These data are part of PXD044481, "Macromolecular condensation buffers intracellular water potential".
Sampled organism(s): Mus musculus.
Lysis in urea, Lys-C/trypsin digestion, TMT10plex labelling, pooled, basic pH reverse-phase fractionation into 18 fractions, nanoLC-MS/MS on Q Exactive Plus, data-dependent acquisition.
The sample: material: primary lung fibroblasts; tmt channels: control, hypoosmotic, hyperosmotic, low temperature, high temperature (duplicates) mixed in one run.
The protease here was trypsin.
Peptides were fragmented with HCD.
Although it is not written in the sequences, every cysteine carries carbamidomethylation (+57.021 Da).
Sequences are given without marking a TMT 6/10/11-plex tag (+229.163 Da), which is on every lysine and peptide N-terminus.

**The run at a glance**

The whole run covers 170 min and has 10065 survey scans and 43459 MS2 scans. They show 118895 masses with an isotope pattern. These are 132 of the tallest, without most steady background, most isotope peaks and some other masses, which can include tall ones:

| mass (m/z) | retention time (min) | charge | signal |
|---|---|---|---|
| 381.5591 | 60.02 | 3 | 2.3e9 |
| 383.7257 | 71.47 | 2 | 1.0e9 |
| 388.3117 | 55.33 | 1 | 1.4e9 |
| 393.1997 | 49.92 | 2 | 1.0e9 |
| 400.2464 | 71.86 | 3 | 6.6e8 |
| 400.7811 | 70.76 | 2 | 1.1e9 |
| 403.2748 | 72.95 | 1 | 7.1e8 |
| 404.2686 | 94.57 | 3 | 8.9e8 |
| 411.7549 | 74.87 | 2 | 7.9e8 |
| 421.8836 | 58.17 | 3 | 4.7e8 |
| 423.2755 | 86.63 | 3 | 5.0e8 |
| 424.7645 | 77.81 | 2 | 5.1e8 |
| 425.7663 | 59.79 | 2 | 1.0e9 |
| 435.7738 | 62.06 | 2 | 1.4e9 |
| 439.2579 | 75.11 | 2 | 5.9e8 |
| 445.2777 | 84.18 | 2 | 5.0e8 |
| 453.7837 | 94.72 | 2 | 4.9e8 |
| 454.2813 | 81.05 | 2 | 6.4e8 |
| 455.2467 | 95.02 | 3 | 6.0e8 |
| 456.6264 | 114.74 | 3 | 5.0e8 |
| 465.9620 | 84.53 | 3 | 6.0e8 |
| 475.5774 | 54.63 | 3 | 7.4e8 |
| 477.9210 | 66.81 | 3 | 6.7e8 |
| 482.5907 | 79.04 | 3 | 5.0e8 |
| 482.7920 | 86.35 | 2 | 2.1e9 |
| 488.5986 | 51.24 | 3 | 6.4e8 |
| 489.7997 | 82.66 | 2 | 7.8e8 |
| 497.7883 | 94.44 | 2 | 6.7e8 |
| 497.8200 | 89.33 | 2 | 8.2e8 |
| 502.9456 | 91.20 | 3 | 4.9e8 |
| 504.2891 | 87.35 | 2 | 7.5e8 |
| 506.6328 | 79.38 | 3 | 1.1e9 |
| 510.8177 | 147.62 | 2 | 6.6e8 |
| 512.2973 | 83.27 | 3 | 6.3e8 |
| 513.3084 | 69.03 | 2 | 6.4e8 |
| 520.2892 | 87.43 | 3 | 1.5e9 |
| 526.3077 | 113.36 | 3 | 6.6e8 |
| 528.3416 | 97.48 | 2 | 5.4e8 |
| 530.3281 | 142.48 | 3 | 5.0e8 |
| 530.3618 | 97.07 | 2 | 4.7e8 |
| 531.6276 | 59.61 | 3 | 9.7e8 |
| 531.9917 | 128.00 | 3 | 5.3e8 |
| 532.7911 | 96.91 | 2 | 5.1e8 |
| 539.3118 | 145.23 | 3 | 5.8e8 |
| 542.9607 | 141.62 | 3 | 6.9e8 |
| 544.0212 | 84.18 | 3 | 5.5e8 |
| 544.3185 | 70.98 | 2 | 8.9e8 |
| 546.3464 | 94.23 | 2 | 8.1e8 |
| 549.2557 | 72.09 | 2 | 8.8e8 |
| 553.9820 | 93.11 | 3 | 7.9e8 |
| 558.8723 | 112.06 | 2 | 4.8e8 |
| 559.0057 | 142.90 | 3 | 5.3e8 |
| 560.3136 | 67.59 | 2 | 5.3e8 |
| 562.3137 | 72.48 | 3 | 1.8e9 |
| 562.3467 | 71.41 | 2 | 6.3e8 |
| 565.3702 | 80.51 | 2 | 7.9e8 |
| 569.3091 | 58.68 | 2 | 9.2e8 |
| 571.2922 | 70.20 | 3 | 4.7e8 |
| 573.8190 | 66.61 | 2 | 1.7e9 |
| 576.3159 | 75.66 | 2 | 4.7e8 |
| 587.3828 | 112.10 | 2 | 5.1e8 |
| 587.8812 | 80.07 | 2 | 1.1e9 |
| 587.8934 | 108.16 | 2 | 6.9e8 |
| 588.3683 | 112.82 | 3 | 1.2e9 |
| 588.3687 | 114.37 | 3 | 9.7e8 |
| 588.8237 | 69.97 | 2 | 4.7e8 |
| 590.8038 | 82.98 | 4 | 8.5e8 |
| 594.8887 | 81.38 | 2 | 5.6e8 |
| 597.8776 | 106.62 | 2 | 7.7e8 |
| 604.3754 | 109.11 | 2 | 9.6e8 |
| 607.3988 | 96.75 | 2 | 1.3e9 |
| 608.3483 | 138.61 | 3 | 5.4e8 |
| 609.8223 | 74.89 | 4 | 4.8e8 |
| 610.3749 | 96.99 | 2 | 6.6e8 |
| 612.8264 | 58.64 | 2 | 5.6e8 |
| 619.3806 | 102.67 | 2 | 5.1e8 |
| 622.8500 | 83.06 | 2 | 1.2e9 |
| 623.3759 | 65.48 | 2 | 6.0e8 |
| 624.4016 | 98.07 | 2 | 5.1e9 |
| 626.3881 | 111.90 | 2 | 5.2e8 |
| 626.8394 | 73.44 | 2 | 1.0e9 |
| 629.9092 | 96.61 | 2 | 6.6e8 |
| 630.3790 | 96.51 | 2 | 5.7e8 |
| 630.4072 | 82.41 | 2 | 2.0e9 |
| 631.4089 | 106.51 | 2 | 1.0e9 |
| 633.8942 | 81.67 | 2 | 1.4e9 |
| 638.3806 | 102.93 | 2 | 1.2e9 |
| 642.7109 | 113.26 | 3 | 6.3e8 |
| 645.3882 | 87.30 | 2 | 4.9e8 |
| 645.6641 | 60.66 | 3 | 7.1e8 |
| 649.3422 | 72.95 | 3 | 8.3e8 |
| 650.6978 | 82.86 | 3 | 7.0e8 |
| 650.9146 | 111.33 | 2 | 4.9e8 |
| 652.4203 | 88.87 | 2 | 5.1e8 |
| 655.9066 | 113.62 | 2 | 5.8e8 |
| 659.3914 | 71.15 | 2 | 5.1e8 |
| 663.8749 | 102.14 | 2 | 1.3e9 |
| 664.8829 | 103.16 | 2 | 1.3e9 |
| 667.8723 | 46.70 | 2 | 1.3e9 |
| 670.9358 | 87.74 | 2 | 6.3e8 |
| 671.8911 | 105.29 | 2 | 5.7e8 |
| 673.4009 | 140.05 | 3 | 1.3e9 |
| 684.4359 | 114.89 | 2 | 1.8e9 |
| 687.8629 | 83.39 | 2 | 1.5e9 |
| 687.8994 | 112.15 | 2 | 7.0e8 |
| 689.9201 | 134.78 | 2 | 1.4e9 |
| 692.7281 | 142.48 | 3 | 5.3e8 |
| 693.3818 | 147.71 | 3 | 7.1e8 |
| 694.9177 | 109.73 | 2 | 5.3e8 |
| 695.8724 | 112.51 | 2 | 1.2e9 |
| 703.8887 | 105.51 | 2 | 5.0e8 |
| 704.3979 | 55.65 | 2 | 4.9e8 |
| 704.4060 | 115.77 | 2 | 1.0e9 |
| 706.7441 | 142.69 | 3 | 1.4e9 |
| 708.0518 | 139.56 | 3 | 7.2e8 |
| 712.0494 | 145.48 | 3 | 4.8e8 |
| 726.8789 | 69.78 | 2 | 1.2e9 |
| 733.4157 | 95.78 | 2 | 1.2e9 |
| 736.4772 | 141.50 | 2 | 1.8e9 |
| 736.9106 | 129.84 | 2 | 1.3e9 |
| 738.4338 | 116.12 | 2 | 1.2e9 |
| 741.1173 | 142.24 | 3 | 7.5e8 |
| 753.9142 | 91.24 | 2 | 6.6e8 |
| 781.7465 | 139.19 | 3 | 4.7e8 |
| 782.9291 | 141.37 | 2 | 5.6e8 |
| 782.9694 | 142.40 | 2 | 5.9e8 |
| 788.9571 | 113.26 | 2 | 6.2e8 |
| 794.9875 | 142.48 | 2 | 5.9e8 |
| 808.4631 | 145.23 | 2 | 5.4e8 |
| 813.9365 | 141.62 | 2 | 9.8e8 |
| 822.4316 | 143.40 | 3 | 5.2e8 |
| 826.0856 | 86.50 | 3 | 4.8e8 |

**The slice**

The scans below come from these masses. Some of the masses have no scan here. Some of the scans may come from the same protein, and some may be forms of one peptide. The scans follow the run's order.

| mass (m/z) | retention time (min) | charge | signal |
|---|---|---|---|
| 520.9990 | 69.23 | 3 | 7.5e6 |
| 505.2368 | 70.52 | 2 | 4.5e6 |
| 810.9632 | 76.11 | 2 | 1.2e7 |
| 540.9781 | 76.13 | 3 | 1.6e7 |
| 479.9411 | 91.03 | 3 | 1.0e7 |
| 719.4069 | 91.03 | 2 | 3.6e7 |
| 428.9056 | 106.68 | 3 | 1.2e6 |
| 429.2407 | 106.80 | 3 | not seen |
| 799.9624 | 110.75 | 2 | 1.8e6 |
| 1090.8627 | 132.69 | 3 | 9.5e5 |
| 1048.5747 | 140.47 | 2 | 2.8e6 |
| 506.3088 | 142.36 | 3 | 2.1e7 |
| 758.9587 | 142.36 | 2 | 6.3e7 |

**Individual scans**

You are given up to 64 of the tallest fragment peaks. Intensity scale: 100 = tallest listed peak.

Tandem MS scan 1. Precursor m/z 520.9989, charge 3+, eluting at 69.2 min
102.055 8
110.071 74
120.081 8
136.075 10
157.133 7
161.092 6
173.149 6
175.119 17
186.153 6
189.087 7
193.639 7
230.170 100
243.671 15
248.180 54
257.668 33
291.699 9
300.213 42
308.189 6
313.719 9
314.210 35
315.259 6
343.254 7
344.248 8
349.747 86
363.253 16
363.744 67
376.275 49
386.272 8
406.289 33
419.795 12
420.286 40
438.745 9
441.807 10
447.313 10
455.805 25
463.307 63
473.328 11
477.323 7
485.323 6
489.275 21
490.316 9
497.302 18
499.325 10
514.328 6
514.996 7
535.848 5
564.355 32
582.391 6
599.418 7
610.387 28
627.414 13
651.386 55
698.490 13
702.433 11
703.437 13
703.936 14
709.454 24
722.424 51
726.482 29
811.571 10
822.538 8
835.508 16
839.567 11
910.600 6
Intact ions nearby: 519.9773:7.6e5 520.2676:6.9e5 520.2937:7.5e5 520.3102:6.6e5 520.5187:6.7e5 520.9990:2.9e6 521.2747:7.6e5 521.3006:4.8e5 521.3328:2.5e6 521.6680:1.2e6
Peaks accounted for:
mz,ion
161.092,internal ST-CO
189.087,internal ST
193.639,b1++
230.170,intact tag
257.668,b2++
314.210,b3++
363.744,b4++
376.275,y1
386.272,b1
420.286,b5++
455.805,b6++
463.307,y2
490.316,b7-H2O++
497.302,b2-NH3
499.325,b7++
514.328,b2
514.996,precursor-H2O+++
564.355,y3
599.418,a3
610.387,b3-NH3
627.414,b3
651.386,y4
698.490,a4
709.454,b4-NH3
722.424,y5
726.482,b4
811.571,a5
822.538,b5-NH3
835.508,y6
839.567,b5
910.600,b6
Sequences that fit:
1. RQIVIASTSK, 99%
Protein: Deoxynucleotidyltransferase terminal-interacting protein 2 (Dnttip2, Q8R2M2)

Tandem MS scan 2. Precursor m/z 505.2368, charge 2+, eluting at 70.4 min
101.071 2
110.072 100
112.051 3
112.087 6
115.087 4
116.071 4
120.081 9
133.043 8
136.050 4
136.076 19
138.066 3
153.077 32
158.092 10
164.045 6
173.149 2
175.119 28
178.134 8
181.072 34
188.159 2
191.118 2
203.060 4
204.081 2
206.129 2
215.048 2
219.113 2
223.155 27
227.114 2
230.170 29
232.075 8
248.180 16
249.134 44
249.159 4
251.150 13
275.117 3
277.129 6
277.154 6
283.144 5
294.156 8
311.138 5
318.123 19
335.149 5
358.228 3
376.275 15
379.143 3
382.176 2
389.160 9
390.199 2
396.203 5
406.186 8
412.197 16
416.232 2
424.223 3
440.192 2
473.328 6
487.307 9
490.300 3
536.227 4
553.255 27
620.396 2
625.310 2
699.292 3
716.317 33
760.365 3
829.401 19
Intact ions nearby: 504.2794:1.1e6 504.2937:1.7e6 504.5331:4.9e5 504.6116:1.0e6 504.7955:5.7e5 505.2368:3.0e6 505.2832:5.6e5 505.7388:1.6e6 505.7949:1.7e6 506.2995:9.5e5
Peaks accounted for: no ion series assigned
Sequences that fit: no reliable match

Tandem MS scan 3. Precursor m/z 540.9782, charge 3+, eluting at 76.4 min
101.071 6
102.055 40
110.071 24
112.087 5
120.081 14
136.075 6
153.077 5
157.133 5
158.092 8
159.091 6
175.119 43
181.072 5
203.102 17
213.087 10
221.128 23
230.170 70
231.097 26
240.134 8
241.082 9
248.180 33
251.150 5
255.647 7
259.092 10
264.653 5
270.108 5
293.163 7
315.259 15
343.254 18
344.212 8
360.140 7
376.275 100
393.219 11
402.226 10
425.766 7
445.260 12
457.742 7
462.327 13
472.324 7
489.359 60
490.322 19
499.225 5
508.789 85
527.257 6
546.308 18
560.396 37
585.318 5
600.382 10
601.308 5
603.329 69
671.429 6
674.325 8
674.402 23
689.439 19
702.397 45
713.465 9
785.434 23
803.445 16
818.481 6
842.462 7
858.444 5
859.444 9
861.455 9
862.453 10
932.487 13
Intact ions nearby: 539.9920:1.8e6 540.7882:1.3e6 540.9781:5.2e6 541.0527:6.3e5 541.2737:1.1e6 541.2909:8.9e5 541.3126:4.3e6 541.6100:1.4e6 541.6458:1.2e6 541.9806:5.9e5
Peaks accounted for:
mz,ion
102.055,E immonium
230.170,intact tag
344.212,b1
360.140,internal TEE
376.275,y1
445.260,b2
489.359,y2
546.308,b3
560.396,y3
585.318,b4-H2O
603.329,b4
671.429,y4-H2O
674.402,a5
689.439,y4
702.397,b5
785.434,b6-H2O
803.445,b6
818.481,y5
932.487,b7
Sequences that fit:
1. NTTGVTEEALK, 99%
Protein: Spectrin alpha chain, non-erythrocytic 1 (Sptan1, P16546)

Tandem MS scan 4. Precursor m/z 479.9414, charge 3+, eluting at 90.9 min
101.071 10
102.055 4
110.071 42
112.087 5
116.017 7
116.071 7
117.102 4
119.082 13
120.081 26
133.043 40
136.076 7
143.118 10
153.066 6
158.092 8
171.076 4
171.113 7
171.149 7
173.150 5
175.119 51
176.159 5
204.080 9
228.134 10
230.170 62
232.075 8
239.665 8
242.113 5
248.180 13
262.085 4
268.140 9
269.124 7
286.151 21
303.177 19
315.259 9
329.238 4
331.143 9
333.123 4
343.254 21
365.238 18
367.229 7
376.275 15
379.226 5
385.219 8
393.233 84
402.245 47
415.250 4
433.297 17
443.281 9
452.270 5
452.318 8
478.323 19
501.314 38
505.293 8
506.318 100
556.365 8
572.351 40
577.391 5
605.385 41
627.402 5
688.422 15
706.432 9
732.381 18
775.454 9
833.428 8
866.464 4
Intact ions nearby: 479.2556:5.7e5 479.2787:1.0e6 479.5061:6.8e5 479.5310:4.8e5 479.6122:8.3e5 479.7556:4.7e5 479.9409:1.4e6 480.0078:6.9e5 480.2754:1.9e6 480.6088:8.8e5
Peaks accounted for:
mz,ion
101.071,Q immonium
112.087,R-NH3 immonium
133.043,C(cam) immonium
136.076,Y immonium
143.118,internal AV-CO
158.092,y1-NH3
171.113,internal AV
175.119,y1
204.080,internal CA-CO
228.134,internal VQ
230.170,intact tag
232.075,internal CA
262.085,internal TC
286.151,y2-NH3
303.177,y2
331.143,internal CAV
333.123,internal TCA
365.238,a1
385.219,y3-NH3
393.233,b1
402.245,y3
478.323,a2
501.314,y4
506.318,b2
572.351,y5
577.391,a3
605.385,b3
688.422,b4-H2O
706.432,b4
732.381,y6
833.428,y7
866.464,b5
Sequences that fit:
1. YIVTCAVVQR, 99%
Protein: Dynein light chain Tctex-type 3 (Dynlt3, P56387)

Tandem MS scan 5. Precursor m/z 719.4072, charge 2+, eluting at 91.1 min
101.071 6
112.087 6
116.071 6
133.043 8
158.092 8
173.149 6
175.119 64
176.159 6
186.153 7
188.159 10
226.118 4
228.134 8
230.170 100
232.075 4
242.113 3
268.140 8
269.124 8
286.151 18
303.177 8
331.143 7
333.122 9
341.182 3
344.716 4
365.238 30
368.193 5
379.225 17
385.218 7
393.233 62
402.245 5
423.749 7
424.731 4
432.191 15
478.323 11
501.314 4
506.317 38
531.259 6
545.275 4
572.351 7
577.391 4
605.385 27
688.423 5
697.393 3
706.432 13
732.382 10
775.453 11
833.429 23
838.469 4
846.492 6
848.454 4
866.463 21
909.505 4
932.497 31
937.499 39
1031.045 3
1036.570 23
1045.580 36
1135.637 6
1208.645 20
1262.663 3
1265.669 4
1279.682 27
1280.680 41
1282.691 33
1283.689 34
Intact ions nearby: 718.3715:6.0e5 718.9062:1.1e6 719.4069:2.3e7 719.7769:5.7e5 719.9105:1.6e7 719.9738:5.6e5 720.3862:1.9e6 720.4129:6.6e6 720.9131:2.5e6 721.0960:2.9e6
Same neutral mass as scan 4, at another charge and at about the same time. Recurring here: that scan's b5, y1, y2, y3, y4, y5, y6 and y7.
Peaks accounted for:
mz,ion
101.071,Q immonium
112.087,R-NH3 immonium
133.043,C(cam) immonium
158.092,y1-NH3
175.119,y1
228.134,internal VQ
230.170,intact tag
232.075,internal CA
286.151,y2-NH3
303.177,y2
331.143,internal CAV
333.122,internal TCA
365.238,a1
385.218,y3-NH3
393.233,b1
402.245,y3
432.191,internal VTCA
478.323,a2
501.314,y4
506.317,b2
572.351,y5
577.391,a3
605.385,b3
688.423,b4-H2O
706.432,b4
732.382,y6
833.429,y7
838.469,a5
848.454,b5-H2O
866.463,b5
909.505,a6
932.497,y8
937.499,b6
1036.570,b7
1045.580,y9
1135.637,b8
Sequences that fit:
1. YIVTCAVVQR, 99%
Protein: Dynein light chain Tctex-type 3 (Dynlt3, P56387)

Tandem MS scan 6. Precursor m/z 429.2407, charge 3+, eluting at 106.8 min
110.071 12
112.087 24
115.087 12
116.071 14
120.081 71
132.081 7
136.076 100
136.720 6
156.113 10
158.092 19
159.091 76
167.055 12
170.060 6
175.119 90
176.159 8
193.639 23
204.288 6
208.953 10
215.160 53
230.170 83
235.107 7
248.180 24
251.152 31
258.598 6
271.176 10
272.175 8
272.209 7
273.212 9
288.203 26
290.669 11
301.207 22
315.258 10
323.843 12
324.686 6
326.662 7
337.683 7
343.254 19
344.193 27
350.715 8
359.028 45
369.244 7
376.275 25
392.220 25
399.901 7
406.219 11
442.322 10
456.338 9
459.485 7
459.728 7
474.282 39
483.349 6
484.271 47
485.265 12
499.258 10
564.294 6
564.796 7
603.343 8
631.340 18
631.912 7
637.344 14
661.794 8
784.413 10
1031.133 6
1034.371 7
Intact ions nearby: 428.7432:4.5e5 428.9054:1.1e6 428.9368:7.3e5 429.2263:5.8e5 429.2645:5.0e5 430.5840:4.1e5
Peaks accounted for:
mz,ion
112.087,R-NH3 immonium
120.081,F immonium
136.076,Y immonium
158.092,y1-NH3
159.091,W immonium
175.119,y1
193.639,b1++
230.170,intact tag
251.152,b2++
271.176,y2-NH3
288.203,y2
324.686,b3++
406.219,b4++
474.282,y3
484.271,b2-NH3
499.258,b5++
631.340,b3-NH3
637.344,y4
784.413,y5
Sequences that fit:
1. RDFYWLR isolated at M+1, 99%
Protein: Solute carrier family 25 member 16 (Slc25a16, Q8C0K5)

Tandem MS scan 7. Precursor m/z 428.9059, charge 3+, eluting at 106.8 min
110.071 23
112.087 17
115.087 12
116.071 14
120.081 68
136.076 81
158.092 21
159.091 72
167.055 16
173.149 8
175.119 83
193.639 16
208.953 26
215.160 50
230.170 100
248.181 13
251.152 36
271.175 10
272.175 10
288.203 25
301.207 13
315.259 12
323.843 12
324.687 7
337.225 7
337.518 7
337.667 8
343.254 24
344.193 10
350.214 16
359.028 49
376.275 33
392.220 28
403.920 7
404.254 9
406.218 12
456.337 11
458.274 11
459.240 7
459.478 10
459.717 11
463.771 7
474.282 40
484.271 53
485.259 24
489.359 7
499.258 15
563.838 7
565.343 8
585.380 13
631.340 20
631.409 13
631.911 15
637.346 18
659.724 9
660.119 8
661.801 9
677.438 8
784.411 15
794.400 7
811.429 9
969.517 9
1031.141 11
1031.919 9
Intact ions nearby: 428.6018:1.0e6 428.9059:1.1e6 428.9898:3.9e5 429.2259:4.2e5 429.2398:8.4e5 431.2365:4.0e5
Peaks accounted for:
mz,ion
112.087,R-NH3 immonium
120.081,F immonium
136.076,Y immonium
158.092,y1-NH3
159.091,W immonium
175.119,y1
193.639,b1++
230.170,intact tag
251.152,b2++
271.175,y2-NH3
288.203,y2
324.687,b3++
406.218,b4++
474.282,y3
484.271,b2-NH3
499.258,b5++
631.340,b3-NH3
637.346,y4
784.411,y5
794.400,b4-NH3
811.429,b4
Sequences that fit:
1. RDFYWLR, 99%
Protein: Solute carrier family 25 member 16 (Slc25a16, Q8C0K5)

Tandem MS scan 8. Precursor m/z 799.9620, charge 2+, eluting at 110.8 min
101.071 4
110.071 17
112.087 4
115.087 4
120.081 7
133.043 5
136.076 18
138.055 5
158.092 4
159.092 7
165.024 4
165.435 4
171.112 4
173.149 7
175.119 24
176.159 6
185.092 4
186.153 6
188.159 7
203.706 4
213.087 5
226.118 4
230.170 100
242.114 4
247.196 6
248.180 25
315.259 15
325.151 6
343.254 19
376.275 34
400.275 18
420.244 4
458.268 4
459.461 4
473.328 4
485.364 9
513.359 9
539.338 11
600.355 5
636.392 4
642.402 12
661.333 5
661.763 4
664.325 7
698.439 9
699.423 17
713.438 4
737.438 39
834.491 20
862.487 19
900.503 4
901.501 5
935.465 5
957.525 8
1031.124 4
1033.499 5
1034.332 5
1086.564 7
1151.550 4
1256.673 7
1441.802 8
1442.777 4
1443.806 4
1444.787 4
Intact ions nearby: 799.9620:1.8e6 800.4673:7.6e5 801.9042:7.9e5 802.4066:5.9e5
Peaks accounted for:
mz,ion
136.076,Y immonium
230.170,intact tag
315.259,a1
343.254,b1
376.275,y1
400.275,b2
485.364,a3
513.359,b3
539.338,y2
642.402,b4
699.423,b5
737.438,y4
834.491,a6
862.487,b6
900.503,y5
957.525,y6
1086.564,y7
1256.673,y9
Sequences that fit:
1. LGIEGYPTYK, 99%
Protein: BTB/POZ domain-containing protein 10 (Btbd10, Q80X66)

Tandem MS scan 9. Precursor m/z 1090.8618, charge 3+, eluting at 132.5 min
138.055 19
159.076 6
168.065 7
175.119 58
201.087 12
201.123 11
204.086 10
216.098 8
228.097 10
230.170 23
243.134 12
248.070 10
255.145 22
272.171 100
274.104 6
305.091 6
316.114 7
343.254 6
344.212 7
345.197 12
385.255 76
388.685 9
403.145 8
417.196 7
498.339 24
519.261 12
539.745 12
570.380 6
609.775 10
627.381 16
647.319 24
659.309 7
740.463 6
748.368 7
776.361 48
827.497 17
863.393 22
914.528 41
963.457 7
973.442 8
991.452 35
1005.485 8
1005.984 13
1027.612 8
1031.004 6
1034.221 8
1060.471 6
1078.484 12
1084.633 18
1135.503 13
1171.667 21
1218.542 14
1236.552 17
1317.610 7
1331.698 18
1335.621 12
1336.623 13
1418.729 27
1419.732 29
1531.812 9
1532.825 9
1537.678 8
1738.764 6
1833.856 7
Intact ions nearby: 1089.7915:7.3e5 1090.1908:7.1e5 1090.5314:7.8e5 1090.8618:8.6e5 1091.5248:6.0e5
Peaks accounted for:
mz,ion
159.076,internal GT
175.119,y1
201.087,internal AE
201.123,internal TV
216.098,internal SQ
230.170,intact tag
243.134,internal EL
248.070,internal SC
255.145,y2-NH3
272.171,y2
274.104,internal SDA
305.091,internal CSG
316.114,internal DAE
345.197,b1
385.255,y3
403.145,internal SDAE
417.196,internal SSLE
498.339,y4
519.261,b3
627.381,y5
647.319,b4
740.463,y6
748.368,a5
776.361,b5
827.497,y7
863.393,b6
914.528,y8
963.457,a7
973.442,b7-H2O
991.452,b7
1027.612,y9
1060.471,b8-H2O
1078.484,b8
1084.633,y10
1135.503,b9
1171.667,y11
1218.542,b10-H2O
1236.552,b10
1317.610,b11-H2O
1331.698,y12
1335.621,b11
1336.623,b11 13C
1418.729,y13
1419.732,y13 13C
1531.812,y14
1532.825,y14 13C
1537.678,b13
Sequences that fit:
1. DSSQESQSGTVSDAELSCSGISSLEILPR isolated at M+2, 99%
Protein: Deoxynucleotidyltransferase terminal-interacting protein 2 (Dnttip2, Q8R2M2)

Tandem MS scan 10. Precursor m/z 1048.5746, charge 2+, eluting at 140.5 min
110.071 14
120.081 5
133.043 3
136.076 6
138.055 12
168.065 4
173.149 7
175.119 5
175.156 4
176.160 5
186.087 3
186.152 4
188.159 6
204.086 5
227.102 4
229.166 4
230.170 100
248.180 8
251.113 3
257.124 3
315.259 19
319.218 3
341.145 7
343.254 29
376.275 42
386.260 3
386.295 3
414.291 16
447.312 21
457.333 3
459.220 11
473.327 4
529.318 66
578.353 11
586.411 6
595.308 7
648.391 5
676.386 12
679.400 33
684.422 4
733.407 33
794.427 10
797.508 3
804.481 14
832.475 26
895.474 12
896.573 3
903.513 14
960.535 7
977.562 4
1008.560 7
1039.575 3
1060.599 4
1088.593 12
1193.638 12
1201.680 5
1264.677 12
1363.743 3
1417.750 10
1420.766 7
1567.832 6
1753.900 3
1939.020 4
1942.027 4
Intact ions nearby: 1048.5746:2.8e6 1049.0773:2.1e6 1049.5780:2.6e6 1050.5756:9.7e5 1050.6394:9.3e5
Peaks accounted for:
mz,ion
120.081,F immonium
186.087,internal GQ
230.170,intact tag
257.124,internal AGQ
315.259,a1
343.254,b1
376.275,y1
386.295,a2
414.291,b2
447.312,y2
529.318,b3
578.353,y3
648.391,a4
676.386,b4
679.400,y4
733.407,b5
794.427,y5
804.481,a6
832.475,b6
895.474,y6
903.513,b7
960.535,b8
1008.560,y7
1039.575,precursor-H2O++
1060.599,a9
1088.593,b9
1193.638,y9
1201.680,b10
1264.677,y10
1363.743,y11
1417.750,b12
1420.766,y12
1567.832,y13
1753.900,y15
Sequences that fit:
1. LADFGVAGQLTDTMAK, 99%
Protein: Serine/threonine-protein kinase 4 (Stk4, Q9JI11) (or a close relative)

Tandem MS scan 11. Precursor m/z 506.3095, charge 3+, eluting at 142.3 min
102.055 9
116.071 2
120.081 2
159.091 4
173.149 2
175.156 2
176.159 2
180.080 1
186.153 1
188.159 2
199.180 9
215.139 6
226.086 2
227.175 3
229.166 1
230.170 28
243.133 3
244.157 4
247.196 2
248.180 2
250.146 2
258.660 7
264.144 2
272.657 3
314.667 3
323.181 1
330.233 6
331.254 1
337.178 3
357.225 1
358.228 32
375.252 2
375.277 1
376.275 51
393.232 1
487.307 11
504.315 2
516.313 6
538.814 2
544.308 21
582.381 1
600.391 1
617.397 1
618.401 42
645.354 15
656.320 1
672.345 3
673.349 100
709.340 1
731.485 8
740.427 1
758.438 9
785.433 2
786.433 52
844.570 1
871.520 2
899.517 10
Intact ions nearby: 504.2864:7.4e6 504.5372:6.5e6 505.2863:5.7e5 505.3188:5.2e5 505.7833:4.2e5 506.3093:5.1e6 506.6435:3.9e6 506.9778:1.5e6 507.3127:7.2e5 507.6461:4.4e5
Peaks accounted for:
mz,ion
102.055,E immonium
159.091,W immonium
199.180,internal LL-CO
215.139,internal EL-CO
227.175,internal LL
230.170,intact tag
243.133,internal EL
244.157,y2-H2O++
330.233,a1
358.228,b1
376.275,y1
487.307,y6++
516.313,a2
544.308,b2
600.391,y3-H2O
618.401,y3
645.354,a3
656.320,b3-NH3
673.349,b3
731.485,y4
758.438,a4
786.433,b4
844.570,y5
871.520,a5
899.517,b5
Sequences that fit:
1. QWELLLEK, 99%
Protein: Spectrin alpha chain, non-erythrocytic 1 (Sptan1, P16546)

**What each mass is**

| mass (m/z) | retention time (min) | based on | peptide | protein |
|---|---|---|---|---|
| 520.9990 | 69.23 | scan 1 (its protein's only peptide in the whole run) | RQIVIASTSK | Dnttip2 (rests on one peptide) |
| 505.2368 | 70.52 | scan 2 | no label | - |
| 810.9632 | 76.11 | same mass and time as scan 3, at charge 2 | NTTGVTEEALK | Sptan1 |
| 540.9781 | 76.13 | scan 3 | NTTGVTEEALK | Sptan1 |
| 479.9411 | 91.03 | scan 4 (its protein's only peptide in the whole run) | YIVTCAVVQR | Dynlt3 (rests on one peptide) |
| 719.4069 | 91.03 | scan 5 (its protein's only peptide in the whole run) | YIVTCAVVQR | Dynlt3 (rests on one peptide) |
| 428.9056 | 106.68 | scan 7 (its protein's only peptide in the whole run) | RDFYWLR | Slc25a16 (rests on one peptide) |
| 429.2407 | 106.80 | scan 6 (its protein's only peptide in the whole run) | RDFYWLR isolated at M+1 | Slc25a16 (rests on one peptide) |
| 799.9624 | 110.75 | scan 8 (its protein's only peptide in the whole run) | LGIEGYPTYK | Btbd10 (rests on one peptide) |
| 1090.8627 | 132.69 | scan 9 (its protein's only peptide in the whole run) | DSSQESQSGTVSDAELSCSGISSLEILPR isolated at M+2 | Dnttip2 (rests on one peptide) |
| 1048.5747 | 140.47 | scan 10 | LADFGVAGQLTDTMAK | Stk4 (or a close relative) |
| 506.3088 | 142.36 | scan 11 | QWELLLEK | Sptan1 |
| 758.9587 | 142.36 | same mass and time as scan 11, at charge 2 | QWELLLEK | Sptan1 |

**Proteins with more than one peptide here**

- Scans 1 and 9: 2 peptides of Deoxynucleotidyltransferase terminal-interacting protein 2 (Dnttip2, Q8R2M2). These scans cover residues 102-111 and 162-190 of its 758 residues.
- Scans 3 and 11: 2 peptides of Spectrin alpha chain, non-erythrocytic 1 (Sptan1, P16546). These scans cover residues 130-137 and 2316-2326 of its 2472 residues.